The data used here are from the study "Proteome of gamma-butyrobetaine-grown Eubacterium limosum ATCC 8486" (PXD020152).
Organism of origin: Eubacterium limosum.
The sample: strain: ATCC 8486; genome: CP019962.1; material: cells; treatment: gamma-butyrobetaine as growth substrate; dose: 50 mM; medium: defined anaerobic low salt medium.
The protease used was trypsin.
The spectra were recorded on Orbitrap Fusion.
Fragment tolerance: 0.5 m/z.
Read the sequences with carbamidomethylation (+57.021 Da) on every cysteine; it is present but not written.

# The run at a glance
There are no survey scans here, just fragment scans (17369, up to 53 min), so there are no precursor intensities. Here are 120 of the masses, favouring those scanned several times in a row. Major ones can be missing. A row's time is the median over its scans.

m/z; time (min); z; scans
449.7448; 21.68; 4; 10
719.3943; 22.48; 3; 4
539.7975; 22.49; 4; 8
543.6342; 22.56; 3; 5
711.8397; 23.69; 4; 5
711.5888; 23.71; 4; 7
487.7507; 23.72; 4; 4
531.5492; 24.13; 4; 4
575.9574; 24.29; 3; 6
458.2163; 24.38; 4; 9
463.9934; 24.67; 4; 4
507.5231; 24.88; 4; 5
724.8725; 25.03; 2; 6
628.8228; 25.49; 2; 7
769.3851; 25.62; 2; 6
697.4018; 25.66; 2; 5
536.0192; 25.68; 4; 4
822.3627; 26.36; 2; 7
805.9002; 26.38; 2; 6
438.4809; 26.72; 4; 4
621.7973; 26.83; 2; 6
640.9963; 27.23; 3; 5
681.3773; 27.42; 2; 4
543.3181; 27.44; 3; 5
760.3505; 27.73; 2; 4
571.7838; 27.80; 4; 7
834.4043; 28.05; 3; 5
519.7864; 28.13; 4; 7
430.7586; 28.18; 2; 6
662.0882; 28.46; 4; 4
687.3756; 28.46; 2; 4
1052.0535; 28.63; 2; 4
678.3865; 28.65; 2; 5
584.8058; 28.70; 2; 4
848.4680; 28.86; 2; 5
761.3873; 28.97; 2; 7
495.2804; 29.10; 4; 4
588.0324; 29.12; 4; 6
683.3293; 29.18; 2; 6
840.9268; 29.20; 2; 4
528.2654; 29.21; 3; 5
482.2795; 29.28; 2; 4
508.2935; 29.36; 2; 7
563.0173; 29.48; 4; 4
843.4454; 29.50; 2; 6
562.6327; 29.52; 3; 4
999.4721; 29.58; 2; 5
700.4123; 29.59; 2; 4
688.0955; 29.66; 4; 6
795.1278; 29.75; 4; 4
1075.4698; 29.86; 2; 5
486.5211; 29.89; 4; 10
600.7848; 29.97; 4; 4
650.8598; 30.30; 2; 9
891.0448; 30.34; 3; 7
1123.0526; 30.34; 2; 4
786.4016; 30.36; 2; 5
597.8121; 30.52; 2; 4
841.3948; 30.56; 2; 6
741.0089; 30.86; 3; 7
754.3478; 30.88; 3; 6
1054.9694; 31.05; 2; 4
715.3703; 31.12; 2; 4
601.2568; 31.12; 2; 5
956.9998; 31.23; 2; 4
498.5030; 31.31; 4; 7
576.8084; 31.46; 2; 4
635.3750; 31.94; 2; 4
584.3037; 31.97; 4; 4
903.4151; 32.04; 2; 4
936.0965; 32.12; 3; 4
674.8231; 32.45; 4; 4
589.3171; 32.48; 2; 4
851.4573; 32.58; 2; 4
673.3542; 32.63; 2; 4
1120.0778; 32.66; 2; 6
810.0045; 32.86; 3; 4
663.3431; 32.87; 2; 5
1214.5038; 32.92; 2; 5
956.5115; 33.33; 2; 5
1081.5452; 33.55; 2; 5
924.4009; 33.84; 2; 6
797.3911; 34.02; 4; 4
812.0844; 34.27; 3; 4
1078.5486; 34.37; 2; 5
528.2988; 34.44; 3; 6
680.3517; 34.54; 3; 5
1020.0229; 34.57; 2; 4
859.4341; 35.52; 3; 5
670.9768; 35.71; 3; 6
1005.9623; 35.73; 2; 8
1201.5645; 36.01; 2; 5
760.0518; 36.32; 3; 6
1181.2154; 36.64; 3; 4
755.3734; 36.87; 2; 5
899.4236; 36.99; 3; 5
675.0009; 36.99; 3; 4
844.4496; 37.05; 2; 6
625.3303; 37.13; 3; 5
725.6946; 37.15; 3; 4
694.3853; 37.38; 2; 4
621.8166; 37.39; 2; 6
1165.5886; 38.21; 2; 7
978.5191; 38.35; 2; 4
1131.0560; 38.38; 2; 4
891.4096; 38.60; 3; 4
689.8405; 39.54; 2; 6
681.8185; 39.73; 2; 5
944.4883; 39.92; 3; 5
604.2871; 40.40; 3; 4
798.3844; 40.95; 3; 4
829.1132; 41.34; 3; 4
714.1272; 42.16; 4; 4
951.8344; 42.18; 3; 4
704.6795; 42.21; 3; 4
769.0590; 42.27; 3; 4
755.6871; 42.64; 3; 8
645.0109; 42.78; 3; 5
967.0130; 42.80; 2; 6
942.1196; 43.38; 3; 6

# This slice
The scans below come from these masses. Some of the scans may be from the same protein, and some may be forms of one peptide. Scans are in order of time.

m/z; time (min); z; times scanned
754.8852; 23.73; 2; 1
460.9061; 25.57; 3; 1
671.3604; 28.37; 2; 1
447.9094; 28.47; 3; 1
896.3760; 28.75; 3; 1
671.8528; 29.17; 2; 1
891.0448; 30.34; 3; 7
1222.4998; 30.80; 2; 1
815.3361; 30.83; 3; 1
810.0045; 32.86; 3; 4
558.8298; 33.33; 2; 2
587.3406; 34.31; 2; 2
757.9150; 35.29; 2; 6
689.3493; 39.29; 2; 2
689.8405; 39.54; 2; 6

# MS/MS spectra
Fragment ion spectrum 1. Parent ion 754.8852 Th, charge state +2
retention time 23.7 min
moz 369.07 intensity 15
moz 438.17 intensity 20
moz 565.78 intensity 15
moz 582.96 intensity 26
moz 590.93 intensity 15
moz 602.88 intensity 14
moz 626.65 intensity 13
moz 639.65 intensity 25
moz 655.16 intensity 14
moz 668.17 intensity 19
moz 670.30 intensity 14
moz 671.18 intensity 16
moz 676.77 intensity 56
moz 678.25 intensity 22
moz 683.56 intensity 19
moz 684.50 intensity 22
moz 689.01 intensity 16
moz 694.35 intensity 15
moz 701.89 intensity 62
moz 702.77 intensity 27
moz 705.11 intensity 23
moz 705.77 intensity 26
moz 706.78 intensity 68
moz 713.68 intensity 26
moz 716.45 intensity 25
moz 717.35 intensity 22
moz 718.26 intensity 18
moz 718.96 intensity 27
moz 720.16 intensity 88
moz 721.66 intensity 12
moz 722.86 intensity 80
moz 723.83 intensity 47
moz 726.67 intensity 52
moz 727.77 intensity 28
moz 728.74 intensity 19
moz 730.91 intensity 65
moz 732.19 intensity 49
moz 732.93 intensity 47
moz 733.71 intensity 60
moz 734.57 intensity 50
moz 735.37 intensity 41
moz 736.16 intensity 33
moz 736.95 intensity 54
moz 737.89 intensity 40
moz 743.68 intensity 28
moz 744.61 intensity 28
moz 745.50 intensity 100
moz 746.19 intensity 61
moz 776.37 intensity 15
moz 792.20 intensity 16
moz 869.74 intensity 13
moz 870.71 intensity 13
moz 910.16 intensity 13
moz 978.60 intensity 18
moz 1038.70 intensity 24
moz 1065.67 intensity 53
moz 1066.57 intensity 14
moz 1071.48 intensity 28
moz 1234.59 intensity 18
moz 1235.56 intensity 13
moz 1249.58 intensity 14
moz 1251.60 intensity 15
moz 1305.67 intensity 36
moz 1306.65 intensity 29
Best candidate: GVTSVSTTHYSELK - 0.99
Protein: Endonuclease MutS2 (mutS2, A0ABT5ULN1)
Peak assignments: {"639.65": "y5", "776.37": "y6", "978.60": "y8", "1065.67": "y9", "582.96": "y10^2", "1251.60": "y11", "626.65": "y11^2", "726.67": "y13^2", "733.71": "b8", "870.71": "b9", "1249.58": "b12", "746.19": "precursor-H2O^2", "1066.57": "y9 M+1"}

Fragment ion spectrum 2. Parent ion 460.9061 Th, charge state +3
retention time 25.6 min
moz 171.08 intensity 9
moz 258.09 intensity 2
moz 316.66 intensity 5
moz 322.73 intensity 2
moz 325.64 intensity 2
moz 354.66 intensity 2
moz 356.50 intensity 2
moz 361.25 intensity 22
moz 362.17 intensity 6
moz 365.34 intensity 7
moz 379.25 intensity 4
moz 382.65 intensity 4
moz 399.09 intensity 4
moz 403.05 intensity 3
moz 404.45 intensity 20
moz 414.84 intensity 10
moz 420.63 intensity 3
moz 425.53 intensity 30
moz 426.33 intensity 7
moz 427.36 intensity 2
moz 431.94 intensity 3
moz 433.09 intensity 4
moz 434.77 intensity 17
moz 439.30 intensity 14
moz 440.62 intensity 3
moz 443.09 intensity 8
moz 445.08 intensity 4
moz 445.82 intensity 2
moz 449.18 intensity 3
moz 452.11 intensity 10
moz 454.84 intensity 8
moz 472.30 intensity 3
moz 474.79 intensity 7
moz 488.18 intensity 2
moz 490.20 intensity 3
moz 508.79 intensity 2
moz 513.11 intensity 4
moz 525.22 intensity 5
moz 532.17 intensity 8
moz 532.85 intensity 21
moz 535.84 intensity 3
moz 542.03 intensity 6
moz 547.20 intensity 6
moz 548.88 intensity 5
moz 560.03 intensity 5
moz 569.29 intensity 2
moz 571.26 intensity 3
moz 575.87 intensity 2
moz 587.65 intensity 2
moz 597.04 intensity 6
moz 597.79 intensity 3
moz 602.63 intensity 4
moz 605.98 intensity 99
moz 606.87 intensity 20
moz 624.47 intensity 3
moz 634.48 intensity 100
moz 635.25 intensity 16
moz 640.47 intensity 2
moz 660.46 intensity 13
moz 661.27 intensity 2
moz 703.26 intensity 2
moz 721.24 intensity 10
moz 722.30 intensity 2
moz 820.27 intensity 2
Best candidate: LGFDKVPVCM(ox)AK - 0.99
Protein: Formate--tetrahydrofolate ligase (fhs, A0AAC9QSG9)
Peak assignments: {"365.34": "y3", "525.22": "y4", "721.24": "y6", "361.25": "y6^2", "474.79": "y8^2", "532.17": "y9^2", "605.98": "y10^2", "404.45": "y10^3", "634.48": "y11^2", "171.08": "b2", "433.09": "b4", "660.46": "b6", "379.25": "b7^2", "661.27": "b6 M+1", "722.30": "y6 M+1"}

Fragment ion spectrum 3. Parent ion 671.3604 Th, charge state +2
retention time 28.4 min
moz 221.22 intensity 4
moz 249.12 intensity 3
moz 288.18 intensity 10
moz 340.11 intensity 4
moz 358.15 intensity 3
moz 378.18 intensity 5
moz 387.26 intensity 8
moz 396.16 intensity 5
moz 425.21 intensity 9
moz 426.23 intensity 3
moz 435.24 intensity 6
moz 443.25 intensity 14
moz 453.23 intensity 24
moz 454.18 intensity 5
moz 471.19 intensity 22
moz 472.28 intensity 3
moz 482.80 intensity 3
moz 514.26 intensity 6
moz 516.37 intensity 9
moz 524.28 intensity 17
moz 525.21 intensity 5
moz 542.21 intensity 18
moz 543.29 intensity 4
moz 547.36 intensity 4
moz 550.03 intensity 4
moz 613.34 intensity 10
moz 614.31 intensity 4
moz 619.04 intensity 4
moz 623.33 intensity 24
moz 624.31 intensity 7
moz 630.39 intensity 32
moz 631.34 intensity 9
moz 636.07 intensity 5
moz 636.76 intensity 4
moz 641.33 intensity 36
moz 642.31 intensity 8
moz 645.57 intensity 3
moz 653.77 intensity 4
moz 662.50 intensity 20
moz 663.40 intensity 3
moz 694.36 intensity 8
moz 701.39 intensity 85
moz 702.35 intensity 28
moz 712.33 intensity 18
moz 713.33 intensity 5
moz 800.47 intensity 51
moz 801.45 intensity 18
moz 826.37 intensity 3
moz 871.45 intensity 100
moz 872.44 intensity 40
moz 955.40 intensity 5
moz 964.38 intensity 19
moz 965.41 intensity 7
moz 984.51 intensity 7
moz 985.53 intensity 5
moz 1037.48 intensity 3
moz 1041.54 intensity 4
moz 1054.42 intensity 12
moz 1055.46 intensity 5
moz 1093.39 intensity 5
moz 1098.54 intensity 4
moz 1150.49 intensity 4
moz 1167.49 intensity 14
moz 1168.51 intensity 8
Best candidate: GGEGGIAVANEVIR - 0.99
Protein: Formate--tetrahydrofolate ligase (fhs, A0AAC9QSG9)
Peak assignments: {"288.18": "y2", "387.26": "y3", "516.37": "y4", "630.39": "y5", "701.39": "y6", "800.47": "y7", "871.45": "y8", "984.51": "y9", "1041.54": "y10", "1098.54": "y11", "358.15": "b5", "471.19": "b6", "542.21": "b7", "641.33": "b8", "712.33": "b9", "826.37": "b10", "955.40": "b11", "1054.42": "b12", "1167.49": "b13", "340.11": "b5-H2O", "453.23": "b6-H2O", "524.28": "b7-H2O", "623.33": "b8-H2O", "694.36": "b9-H2O", "1037.48": "b12-NH3", "1150.49": "b13-NH3", "443.25": "a6", "514.26": "a7", "613.34": "y5-NH3 or a8", "662.50": "precursor-H2O^2", "472.28": "b6 M+1", "525.21": "b7-H2O M+1", "543.29": "b7 M+1", "624.31": "b8-H2O M+1", "631.34": "y5 M+1", "642.31": "b8 M+1", "702.35": "y6 M+1", "713.33": "b9 M+1", "801.45": "y7 M+1", "872.44": "y8 M+1", "985.53": "y9 M+1", "1055.46": "b12 M+1", "1168.51": "b13 M+1"}

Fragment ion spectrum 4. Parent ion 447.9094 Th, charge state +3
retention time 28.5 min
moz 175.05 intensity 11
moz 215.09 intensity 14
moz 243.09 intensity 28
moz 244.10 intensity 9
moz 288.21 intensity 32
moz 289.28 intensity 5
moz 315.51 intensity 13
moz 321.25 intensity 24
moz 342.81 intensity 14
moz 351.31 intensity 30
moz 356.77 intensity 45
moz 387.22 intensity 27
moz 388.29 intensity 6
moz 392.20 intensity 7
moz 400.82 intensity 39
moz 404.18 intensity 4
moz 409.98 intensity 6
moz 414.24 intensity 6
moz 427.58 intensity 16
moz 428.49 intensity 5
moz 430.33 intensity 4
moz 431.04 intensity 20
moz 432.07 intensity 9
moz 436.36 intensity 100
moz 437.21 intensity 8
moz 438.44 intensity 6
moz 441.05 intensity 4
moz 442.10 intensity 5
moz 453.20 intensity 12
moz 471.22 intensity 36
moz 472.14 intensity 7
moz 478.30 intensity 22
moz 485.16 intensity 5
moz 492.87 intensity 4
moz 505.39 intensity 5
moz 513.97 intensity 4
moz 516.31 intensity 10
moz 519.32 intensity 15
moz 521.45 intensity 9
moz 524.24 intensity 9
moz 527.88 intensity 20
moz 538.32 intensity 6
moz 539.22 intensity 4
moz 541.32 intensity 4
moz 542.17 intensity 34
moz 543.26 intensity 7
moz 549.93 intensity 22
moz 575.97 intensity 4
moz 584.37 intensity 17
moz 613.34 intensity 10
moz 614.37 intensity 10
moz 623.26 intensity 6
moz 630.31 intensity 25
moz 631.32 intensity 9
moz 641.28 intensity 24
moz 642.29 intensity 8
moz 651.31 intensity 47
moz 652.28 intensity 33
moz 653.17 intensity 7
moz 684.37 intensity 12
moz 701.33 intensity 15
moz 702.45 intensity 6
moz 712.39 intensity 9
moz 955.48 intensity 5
Same neutral mass as scan 3, at another charge and at about the same time. Shared peaks include that scan's b8, b9, b11, y2, y3, y4, y5 and y6.
Best candidate: GGEGGIAVANEVIR - 0.99
Protein: Formate--tetrahydrofolate ligase (fhs, A0AAC9QSG9)
Peak assignments: {"175.05": "y1", "288.21": "y2", "387.22": "y3", "516.31": "y4", "630.31": "y5", "701.33": "y6", "351.31": "y6^2", "400.82": "y7^2", "436.36": "y8^2", "492.87": "y9^2", "521.45": "y10^2", "549.93": "y11^2", "471.22": "b6", "542.17": "b7", "641.28": "b8", "321.25": "b8^2", "712.39": "b9", "356.77": "b9^2", "955.48": "b11", "478.30": "b11^2", "527.88": "b12^2", "584.37": "b13^2", "613.34": "y5-NH3", "684.37": "y6-NH3", "453.20": "b6-H2O", "524.24": "b7-H2O", "623.26": "b8-H2O", "388.29": "y3 M+1", "472.14": "b6 M+1", "543.26": "b7 M+1", "631.32": "y5 M+1", "642.29": "b8 M+1", "702.45": "y6 M+1"}

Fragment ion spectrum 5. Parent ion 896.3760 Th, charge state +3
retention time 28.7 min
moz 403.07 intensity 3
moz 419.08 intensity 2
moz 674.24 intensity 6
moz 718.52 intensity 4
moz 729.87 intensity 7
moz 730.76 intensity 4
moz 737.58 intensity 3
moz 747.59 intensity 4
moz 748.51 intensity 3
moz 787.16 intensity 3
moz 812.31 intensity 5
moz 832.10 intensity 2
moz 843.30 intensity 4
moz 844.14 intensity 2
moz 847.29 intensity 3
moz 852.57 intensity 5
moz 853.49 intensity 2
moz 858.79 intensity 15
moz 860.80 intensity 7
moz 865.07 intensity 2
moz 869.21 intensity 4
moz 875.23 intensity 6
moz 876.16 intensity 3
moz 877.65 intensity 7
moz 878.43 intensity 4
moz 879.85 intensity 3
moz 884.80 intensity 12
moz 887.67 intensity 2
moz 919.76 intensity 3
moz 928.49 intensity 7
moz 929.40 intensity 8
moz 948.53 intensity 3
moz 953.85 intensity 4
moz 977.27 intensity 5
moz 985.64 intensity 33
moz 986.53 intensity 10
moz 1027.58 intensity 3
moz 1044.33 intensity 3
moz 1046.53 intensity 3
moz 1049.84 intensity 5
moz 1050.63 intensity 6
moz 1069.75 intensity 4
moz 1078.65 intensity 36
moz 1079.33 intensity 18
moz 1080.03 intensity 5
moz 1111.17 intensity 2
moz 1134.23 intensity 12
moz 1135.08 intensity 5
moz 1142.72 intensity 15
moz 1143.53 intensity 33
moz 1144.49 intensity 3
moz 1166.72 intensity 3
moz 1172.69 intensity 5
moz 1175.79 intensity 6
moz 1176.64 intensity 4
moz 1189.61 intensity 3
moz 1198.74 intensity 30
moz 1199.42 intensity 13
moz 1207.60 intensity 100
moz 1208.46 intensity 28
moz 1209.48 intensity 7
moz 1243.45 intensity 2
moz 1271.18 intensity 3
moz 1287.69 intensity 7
Best candidate: LCEEGENSFQFSYEDDM(ox)SIKDK - 0.99
Protein: Formate--tetrahydrofolate ligase (fhs, A0AAC9QSG9)
Peak assignments: {"884.80": "y14^2", "928.49": "y15^2", "985.64": "y16^2", "1078.65": "y18^2", "1142.72": "y19^2", "1207.60": "y20^2", "1287.69": "y21^2", "858.79": "y21^3", "403.07": "b3", "1271.18": "b21^2", "1079.33": "y9-NH3", "1134.23": "y19-H2O^2", "1198.74": "y20-H2O^2"}

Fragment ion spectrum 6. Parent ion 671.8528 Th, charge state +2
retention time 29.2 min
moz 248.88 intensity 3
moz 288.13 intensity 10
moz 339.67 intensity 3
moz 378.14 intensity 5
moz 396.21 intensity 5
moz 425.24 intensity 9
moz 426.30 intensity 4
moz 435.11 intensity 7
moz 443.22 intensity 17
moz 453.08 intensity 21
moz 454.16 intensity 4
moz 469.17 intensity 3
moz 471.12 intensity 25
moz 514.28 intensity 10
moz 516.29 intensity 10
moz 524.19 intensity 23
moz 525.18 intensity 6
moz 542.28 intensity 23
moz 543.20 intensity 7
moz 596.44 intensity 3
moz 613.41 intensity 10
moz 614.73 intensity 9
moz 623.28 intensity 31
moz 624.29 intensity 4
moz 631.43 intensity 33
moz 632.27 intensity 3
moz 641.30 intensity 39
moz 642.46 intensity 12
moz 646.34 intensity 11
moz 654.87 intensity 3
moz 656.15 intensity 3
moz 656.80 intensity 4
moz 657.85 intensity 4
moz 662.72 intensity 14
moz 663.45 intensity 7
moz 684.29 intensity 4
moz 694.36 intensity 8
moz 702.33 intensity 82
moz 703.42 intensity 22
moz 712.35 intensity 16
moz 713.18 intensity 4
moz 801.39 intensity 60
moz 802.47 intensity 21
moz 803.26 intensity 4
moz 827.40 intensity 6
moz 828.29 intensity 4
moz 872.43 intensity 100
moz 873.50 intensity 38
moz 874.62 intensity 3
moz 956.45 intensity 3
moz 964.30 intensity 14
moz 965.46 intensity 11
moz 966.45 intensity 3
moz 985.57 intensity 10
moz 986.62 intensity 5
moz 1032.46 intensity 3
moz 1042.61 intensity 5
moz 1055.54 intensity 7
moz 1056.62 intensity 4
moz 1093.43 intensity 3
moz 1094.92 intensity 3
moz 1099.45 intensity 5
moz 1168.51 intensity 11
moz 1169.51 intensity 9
Relative to scan 4, the neutral mass is about 0.98 Da heavier. Shared peaks include scan 4's b6, b7, b8, b9, y2 and y4.
Best candidate: GGEGGIAVAN(deam)EVIR - 0.99
Protein: Formate--tetrahydrofolate ligase (fhs, A0AAC9QSG9)
Peak assignments: {"288.13": "y2", "516.29": "y4", "631.43": "y5", "702.33": "y6", "801.39": "y7", "872.43": "y8", "985.57": "y9", "1042.61": "y10", "614.73": "y12^2", "471.12": "b6", "542.28": "b7", "641.30": "b8", "712.35": "b9", "827.40": "b10", "956.45": "b11", "1055.54": "b12", "1168.51": "b13", "453.08": "b6-H2O", "524.19": "b7-H2O", "623.28": "b8-H2O", "694.36": "b9-H2O", "443.22": "a6", "662.72": "precursor-H2O^2", "525.18": "b7-H2O M+1", "543.20": "b7 M+1", "624.29": "b8-H2O M+1", "632.27": "y5 M+1", "642.46": "b8 M+1", "703.42": "y6 M+1", "713.18": "b9 M+1", "802.47": "y7 M+1", "828.29": "b10 M+1", "873.50": "y8 M+1", "986.62": "y9 M+1", "1056.62": "b12 M+1", "1169.51": "b13 M+1"}

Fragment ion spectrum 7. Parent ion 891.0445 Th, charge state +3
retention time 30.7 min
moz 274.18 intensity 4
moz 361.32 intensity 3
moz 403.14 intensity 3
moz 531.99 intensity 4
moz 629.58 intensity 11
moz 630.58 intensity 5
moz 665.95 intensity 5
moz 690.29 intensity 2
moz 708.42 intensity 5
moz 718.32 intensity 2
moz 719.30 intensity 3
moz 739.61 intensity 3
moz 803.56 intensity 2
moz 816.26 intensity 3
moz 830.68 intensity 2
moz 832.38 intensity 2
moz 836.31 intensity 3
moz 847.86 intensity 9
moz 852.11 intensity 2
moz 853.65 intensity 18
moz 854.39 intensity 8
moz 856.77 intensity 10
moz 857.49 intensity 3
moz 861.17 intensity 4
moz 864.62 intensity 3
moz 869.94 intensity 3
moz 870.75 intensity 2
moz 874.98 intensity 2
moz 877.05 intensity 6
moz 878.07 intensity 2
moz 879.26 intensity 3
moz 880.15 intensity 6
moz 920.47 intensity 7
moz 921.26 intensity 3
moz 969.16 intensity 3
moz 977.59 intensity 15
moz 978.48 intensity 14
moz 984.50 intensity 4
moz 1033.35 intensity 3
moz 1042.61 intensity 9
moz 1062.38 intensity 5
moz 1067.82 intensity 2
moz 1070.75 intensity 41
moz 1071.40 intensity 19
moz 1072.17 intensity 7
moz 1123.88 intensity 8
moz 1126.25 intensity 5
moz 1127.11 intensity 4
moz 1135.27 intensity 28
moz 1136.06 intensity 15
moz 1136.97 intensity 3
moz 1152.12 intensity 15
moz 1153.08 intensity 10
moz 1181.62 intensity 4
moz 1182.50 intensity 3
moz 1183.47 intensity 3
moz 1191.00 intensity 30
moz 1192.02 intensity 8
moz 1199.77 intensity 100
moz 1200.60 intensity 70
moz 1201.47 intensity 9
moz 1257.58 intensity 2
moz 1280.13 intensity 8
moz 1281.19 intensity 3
Relative to scan 5, the neutral mass is about 15.99 Da lighter. The peaks in common include scan 5's b3. Shifted by that mass, divided by the ion's charge: scan 5's y14^2 to 877.05, y15^2 to 920.47, y16^2 to 977.59, y18^2 to 1070.75, y20^2 to 1199.77.
Best candidate: LCEEGENSFQFSYEDDMSIKDK - 0.99
Protein: Formate--tetrahydrofolate ligase (fhs, A0AAC9QSG9)
Peak assignments: {"836.31": "y7", "665.95": "y11^2", "739.61": "y12^2", "803.56": "y13^2", "877.05": "y14^2", "920.47": "y15^2", "977.59": "y16^2", "1070.75": "y18^2", "1135.27": "y19^2", "1199.77": "y20^2", "853.65": "y21^3", "274.18": "b2", "403.14": "b3", "718.32": "b6", "832.38": "b7"}

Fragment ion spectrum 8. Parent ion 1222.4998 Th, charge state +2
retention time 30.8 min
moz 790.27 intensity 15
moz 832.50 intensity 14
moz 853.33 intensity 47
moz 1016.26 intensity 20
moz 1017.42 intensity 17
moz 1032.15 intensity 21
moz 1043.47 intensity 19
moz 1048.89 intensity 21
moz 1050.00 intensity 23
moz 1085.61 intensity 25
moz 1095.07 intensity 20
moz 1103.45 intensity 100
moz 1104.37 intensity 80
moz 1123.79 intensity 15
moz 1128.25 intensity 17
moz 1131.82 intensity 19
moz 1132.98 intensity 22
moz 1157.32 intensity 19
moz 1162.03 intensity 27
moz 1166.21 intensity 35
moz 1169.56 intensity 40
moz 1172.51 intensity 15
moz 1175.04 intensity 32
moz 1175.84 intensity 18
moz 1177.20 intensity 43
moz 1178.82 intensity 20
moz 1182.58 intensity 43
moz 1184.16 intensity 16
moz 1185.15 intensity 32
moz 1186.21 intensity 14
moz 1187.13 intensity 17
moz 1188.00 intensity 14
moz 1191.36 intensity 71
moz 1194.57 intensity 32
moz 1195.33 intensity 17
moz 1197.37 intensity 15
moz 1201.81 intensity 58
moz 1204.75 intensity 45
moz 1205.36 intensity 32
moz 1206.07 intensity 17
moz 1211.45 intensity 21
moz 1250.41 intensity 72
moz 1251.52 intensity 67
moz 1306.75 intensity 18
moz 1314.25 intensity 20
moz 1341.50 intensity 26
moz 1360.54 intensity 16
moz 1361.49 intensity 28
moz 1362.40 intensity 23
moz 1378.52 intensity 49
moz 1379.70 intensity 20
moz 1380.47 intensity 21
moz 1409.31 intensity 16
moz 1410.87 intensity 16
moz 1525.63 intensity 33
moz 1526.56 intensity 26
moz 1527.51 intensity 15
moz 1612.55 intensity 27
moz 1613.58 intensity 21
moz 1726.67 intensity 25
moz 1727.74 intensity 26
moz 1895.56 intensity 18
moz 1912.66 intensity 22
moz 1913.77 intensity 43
Best candidate: LCEEGENSFQFSYEDDM(ox)SIK - 0.99
Protein: Formate--tetrahydrofolate ligase (fhs, A0AAC9QSG9)
Peak assignments: {"853.33": "y7", "1016.26": "y8", "1103.45": "y9", "1250.41": "y10", "1378.52": "y11", "1525.63": "y12", "1612.55": "y13", "1726.67": "y14", "1912.66": "y16", "1166.21": "y19^2", "1194.57": "b10", "1341.50": "b11", "1360.54": "y11-H2O", "1361.49": "y11-NH3", "1104.37": "y9 M+1", "1251.52": "y10 M+1", "1362.40": "y11-NH3 M+1", "1379.70": "y11 M+1", "1526.56": "y12 M+1", "1613.58": "y13 M+1", "1727.74": "y14 M+1"}

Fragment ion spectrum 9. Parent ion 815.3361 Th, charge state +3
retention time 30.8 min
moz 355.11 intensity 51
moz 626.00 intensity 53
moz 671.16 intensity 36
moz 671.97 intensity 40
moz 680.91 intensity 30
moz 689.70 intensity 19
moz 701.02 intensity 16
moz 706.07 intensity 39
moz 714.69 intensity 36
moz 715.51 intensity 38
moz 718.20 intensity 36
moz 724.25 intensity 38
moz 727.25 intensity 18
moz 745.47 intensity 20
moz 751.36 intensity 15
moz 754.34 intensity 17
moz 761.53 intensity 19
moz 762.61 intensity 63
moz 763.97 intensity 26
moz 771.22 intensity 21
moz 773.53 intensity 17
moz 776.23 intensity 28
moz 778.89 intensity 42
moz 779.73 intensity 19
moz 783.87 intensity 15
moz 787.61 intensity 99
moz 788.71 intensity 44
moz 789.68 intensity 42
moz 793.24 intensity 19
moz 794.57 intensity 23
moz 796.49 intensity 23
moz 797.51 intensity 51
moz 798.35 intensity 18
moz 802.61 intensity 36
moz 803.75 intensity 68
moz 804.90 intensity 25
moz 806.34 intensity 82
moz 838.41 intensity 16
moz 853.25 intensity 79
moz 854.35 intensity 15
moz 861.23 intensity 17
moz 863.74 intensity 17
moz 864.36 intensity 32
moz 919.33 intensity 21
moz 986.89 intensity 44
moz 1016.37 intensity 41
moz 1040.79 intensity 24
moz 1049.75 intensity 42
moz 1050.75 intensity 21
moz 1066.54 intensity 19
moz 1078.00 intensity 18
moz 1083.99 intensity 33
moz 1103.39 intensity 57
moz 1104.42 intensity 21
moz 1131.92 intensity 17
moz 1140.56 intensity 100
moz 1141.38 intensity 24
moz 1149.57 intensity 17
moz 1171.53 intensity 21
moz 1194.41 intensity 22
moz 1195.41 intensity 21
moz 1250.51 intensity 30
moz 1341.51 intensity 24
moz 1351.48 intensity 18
The same neutral mass as scan 8, at another charge and at about the same time. Shared peaks include scan 8's b10, b11, y7, y8, y9 and y10.
Best candidate: LCEEGENSFQFSYEDDM(ox)SIK - 0.90
Protein: Formate--tetrahydrofolate ligase (fhs, A0AAC9QSG9)
Peak assignments: {"724.25": "y6", "853.25": "y7", "1016.37": "y8", "1103.39": "y9", "1250.51": "y10", "626.00": "y10^2", "689.70": "y11^2", "864.36": "y14^2", "718.20": "b6", "919.33": "b8", "1194.41": "b10", "1341.51": "b11", "671.16": "b11^2", "714.69": "b12^2", "796.49": "b13^2", "861.23": "b14^2", "1049.75": "b17^2", "1149.57": "b19^2", "754.34": "y12-H2O^2", "1083.99": "b18-H2O^2", "1140.56": "b19-H2O^2", "854.35": "y7 M+1", "1104.42": "y9 M+1", "1195.41": "b10 M+1"}

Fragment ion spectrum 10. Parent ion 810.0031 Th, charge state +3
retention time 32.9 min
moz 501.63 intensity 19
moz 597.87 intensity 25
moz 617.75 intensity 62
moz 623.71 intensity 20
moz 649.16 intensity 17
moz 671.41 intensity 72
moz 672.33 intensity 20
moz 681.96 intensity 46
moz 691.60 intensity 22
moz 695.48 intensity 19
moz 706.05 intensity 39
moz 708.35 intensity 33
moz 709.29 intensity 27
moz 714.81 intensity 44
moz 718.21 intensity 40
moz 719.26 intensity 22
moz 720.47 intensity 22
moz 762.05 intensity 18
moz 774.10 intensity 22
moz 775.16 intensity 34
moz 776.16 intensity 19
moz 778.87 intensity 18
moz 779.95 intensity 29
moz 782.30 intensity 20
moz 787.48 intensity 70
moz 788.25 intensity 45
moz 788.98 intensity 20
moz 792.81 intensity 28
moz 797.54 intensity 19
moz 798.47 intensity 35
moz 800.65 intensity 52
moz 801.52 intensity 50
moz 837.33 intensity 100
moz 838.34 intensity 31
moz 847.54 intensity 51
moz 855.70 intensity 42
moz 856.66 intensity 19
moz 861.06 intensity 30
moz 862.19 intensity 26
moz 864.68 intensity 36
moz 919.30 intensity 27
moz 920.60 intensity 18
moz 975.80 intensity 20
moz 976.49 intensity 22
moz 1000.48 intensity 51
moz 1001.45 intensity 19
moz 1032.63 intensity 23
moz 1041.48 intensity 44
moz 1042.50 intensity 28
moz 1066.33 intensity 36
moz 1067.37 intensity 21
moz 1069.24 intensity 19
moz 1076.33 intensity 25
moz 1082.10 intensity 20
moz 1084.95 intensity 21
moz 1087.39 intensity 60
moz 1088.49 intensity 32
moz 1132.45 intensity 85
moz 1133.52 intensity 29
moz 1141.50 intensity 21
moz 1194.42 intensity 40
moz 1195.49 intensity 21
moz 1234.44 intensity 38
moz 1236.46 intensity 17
Compared with scan 8, the neutral mass is about 16.00 Da lighter. The peaks in common include scan 8's b10. Moved by the same mass: scan 8's y7 to 837.33, y8 to 1000.48, y9 to 1087.39, y10 to 1234.44.
Best candidate: LCEEGENSFQFSYEDDMSIK - 0.99
Protein: Formate--tetrahydrofolate ligase (fhs, A0AAC9QSG9)
Peak assignments: {"708.35": "y6", "837.33": "y7", "1000.48": "y8", "1087.39": "y9", "1234.44": "y10", "617.75": "y10^2", "681.96": "y11^2", "855.70": "y14^2", "920.60": "y15^2", "718.21": "b6", "919.30": "b8", "1066.33": "b9", "1194.42": "b10", "597.87": "b10^2", "671.41": "b11^2", "714.81": "b12^2", "861.06": "b14^2", "975.80": "b16^2", "1041.48": "b17^2", "1084.95": "b18^2", "1141.50": "b19^2", "787.48": "b13-H2O^2", "1132.45": "b19-H2O^2", "719.26": "b6 M+1", "838.34": "y7 M+1", "1001.45": "y8 M+1", "1067.37": "b9 M+1", "1088.49": "y9 M+1", "1195.49": "b10 M+1"}

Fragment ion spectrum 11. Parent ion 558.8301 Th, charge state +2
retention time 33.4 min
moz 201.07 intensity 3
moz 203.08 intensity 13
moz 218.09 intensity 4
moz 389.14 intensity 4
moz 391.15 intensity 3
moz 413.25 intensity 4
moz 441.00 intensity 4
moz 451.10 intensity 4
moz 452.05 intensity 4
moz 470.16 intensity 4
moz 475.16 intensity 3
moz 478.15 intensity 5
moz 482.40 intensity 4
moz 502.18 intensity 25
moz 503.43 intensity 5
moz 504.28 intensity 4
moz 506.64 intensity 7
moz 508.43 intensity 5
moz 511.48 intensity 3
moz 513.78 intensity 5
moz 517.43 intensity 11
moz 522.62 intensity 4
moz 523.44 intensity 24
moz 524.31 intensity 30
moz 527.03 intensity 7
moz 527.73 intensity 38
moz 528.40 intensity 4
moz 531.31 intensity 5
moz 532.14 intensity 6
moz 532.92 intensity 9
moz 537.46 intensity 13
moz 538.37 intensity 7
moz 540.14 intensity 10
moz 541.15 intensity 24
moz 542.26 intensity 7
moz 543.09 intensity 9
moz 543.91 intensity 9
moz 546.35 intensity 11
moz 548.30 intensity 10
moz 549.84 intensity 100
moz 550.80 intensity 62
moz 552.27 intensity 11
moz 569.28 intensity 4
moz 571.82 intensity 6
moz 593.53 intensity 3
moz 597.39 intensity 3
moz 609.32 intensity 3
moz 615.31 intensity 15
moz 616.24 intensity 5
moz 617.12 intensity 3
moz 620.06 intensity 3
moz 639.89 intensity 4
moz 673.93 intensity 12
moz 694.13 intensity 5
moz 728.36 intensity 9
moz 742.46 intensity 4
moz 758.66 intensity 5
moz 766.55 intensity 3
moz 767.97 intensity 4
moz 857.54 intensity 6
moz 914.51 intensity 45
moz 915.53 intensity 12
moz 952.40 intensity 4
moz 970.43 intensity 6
Best candidate: TTGELLEILK - 0.99
Protein: PTS sugar transporter subunit IIB (PTZ04_19100, A0ABT5UTT2)
Peak assignments: {"728.36": "y6", "914.51": "y8", "203.08": "b2", "389.14": "b4", "970.43": "b9", "952.40": "b9-H2O", "502.18": "b5 or y4", "615.31": "y5 or b6", "549.84": "precursor-H2O^2", "915.53": "y8 M+1"}

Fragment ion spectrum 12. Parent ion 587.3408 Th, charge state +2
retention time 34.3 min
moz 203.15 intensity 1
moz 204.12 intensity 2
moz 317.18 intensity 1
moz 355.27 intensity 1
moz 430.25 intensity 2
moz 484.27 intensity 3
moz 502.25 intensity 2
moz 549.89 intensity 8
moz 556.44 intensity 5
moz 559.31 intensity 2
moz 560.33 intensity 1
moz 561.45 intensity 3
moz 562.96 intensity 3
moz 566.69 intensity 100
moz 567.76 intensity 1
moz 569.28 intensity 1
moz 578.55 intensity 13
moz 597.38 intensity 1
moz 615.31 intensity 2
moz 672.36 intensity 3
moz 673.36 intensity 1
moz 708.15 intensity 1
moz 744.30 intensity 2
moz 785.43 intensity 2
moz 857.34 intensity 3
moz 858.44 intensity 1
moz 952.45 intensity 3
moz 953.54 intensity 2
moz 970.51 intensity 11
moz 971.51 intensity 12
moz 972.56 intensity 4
Best candidate: TTGELLEILKG - 0.99
Protein: PTS sugar transporter subunit IIB (PTZ04_19100, A0ABT5UTT2)
Peak assignments: {"204.12": "y2", "317.18": "y3", "430.25": "y4", "559.31": "y5", "672.36": "y6", "971.51": "y9", "502.25": "b5", "615.31": "b6", "744.30": "b7", "857.34": "b8", "970.51": "b9", "549.89": "b10^2", "484.27": "b5-H2O", "952.45": "b9-H2O", "578.55": "precursor-H2O^2", "673.36": "y6 M+1", "858.44": "b8 M+1", "972.56": "y9 M+1"}

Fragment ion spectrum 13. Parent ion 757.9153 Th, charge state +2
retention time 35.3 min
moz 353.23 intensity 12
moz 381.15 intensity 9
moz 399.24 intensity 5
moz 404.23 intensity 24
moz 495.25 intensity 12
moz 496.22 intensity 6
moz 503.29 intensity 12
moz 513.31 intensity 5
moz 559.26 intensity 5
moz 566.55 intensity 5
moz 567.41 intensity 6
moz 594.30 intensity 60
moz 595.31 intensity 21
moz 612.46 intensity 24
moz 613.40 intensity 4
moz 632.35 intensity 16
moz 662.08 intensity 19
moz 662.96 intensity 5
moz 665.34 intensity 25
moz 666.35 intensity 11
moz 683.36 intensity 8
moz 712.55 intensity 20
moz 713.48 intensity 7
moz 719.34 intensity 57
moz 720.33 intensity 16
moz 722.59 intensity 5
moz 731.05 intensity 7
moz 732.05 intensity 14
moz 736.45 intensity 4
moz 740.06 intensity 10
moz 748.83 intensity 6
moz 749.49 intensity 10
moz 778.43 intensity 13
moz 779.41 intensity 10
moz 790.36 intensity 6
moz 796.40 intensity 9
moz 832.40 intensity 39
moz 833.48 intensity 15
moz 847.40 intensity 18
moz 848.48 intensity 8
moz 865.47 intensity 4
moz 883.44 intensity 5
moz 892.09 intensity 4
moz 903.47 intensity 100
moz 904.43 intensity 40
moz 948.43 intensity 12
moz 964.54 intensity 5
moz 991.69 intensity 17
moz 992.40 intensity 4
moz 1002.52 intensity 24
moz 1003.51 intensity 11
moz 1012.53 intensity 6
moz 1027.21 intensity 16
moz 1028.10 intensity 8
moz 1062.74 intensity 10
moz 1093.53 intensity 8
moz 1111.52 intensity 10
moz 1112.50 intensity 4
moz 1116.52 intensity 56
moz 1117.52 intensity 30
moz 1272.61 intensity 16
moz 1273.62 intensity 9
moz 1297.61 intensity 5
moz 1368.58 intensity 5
Best candidate: ELGVNVALSEVWAK - 0.99
Protein: Formate--tetrahydrofolate ligase (fhs, A0AAC9QSG9)
Peak assignments: {"404.23": "y3", "503.29": "y4", "632.35": "y5", "719.34": "y6", "832.40": "y7", "903.47": "y8", "1002.52": "y9", "1116.52": "y10", "1272.61": "y12", "399.24": "b4", "513.31": "b5", "683.36": "b7", "796.40": "b8", "883.44": "b9", "1012.53": "b10", "1111.52": "b11", "1297.61": "b12", "381.15": "b4-H2O", "495.25": "b5-H2O", "594.30": "b6-H2O", "665.34": "b7-H2O", "778.43": "b8-H2O", "865.47": "b9-H2O", "1093.53": "b11-H2O", "748.83": "precursor-H2O^2", "720.33": "y6 M+1", "833.48": "y7 M+1", "904.43": "y8 M+1", "1003.51": "y9 M+1", "1112.50": "b11 M+1", "1117.52": "y10 M+1", "1273.62": "y12 M+1"}

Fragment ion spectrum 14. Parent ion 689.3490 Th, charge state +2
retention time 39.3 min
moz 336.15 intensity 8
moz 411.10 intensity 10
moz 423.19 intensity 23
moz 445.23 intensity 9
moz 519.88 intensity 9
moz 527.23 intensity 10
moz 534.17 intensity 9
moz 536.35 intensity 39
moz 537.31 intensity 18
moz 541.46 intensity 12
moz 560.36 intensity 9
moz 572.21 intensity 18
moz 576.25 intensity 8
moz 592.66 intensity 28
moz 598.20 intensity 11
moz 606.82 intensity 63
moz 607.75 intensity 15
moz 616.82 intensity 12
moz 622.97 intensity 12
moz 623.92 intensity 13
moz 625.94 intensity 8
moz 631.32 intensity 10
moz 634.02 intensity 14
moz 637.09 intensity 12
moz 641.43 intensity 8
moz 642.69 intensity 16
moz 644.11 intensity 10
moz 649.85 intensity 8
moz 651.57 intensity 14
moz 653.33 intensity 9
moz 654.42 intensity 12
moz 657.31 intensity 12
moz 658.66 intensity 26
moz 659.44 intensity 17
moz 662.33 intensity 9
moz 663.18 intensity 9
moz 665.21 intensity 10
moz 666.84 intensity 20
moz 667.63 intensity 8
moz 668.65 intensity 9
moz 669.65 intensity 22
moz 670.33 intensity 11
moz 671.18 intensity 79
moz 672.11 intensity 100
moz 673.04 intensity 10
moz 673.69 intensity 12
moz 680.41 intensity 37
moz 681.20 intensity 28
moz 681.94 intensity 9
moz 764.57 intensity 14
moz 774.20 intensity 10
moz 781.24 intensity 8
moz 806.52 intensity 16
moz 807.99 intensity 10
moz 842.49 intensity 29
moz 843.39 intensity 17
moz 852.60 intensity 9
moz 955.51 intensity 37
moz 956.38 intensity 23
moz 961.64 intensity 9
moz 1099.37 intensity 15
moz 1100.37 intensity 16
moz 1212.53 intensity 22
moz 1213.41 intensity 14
Best candidate: IDVDENGVISGLF - 0.99
Protein: Formate--tetrahydrofolate ligase (fhs, A0AAC9QSG9)
Peak assignments: {"336.15": "y3", "423.19": "y4", "536.35": "y5", "806.52": "y8", "572.21": "b5", "842.49": "b8", "955.51": "b9", "1099.37": "b11", "1212.53": "b12", "680.41": "precursor-H2O^2", "537.31": "y5 M+1", "843.39": "b8 M+1", "956.38": "b9 M+1", "1213.41": "b12 M+1"}

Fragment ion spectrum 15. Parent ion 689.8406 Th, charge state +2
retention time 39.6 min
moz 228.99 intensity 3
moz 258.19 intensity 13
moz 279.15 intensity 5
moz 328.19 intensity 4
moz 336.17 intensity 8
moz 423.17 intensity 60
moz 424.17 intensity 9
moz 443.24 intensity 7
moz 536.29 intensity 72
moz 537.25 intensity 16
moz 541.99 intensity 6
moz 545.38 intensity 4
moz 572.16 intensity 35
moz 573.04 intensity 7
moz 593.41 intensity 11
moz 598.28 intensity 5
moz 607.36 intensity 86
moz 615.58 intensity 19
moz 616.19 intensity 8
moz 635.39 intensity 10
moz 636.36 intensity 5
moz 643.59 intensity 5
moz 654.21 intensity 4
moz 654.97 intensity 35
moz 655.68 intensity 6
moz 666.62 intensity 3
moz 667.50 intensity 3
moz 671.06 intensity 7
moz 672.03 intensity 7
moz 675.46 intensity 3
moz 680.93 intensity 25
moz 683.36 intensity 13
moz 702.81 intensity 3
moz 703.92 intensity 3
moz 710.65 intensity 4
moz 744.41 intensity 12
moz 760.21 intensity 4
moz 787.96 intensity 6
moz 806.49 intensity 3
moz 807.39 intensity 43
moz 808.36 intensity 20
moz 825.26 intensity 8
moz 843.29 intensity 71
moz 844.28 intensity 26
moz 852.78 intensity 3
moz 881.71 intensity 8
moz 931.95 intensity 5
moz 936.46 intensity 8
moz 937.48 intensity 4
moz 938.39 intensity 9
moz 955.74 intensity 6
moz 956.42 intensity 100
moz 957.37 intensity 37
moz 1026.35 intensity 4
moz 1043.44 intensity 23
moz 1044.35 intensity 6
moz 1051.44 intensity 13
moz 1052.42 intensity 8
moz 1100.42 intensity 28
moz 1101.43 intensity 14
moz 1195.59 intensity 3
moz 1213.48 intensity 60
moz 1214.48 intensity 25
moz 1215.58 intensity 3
Relative to scan 14, this peptide measures about 0.98 Da heavier. Shared peaks include that scan's b5, y3, y4 and y5.
Best candidate: IDVDEN(deam)GVISGLF - 0.95
Protein: Formate--tetrahydrofolate ligase (fhs, A0AAC9QSG9)
Peak assignments: {"279.15": "y2", "336.17": "y3", "423.17": "y4", "536.29": "y5", "635.39": "y6", "807.39": "y8", "936.46": "y9", "1051.44": "y10", "228.99": "b2", "328.19": "b3", "443.24": "b4", "572.16": "b5", "744.41": "b7", "843.29": "b8", "956.42": "b9", "1043.44": "b10", "1100.42": "b11", "1213.48": "b12", "825.26": "b8-H2O", "938.39": "b9-H2O", "1026.35": "b10-NH3", "1195.59": "b12-H2O", "680.93": "precursor-H2O^2", "424.17": "y4 M+1", "537.25": "y5 M+1", "573.04": "b5 M+1", "636.36": "y6 M+1", "808.36": "y8 M+1", "844.28": "b8 M+1", "937.48": "y9 M+1", "957.37": "b9 M+1", "1044.35": "b10 M+1", "1052.42": "y10 M+1", "1101.43": "b11 M+1", "1214.48": "b12 M+1"}

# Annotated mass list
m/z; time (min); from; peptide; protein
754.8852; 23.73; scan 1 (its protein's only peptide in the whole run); GVTSVSTTHYSELK; mutS2 (rests on one peptide)
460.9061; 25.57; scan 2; LGFDKVPVCM(ox)AK; fhs
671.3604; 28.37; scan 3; GGEGGIAVANEVIR; fhs
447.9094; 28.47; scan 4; GGEGGIAVANEVIR; fhs
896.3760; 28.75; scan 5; LCEEGENSFQFSYEDDM(ox)SIKDK; fhs
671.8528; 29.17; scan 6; GGEGGIAVAN(deam)EVIR; fhs
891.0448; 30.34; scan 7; LCEEGENSFQFSYEDDMSIKDK; fhs
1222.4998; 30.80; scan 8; LCEEGENSFQFSYEDDM(ox)SIK; fhs
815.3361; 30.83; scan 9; LCEEGENSFQFSYEDDM(ox)SIK; fhs
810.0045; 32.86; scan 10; LCEEGENSFQFSYEDDMSIK; fhs
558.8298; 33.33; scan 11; TTGELLEILK; PTS sugar transporter subunit IIB (A0ABT5UTT2)
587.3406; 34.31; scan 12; TTGELLEILKG; PTS sugar transporter subunit IIB (A0ABT5UTT2)
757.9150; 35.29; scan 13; ELGVNVALSEVWAK; fhs
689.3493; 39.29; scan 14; IDVDENGVISGLF; fhs
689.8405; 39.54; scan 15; IDVDEN(deam)GVISGLF; fhs

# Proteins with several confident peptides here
- Scans 2, 3, 4, 5, 6, 7, 8, 9, 10, 13, 14 and 15: 6 peptides of Formate--tetrahydrofolate ligase (fhs, A0AAC9QSG9). These scans cover residues 401-450, 480-491 and 547-559 of its 559 residues.
- Scans 11 and 12: 2 peptides of PTS sugar transporter subunit IIB (PTZ04_19100, A0ABT5UTT2). These scans cover residues 84-94 of its 94 residues.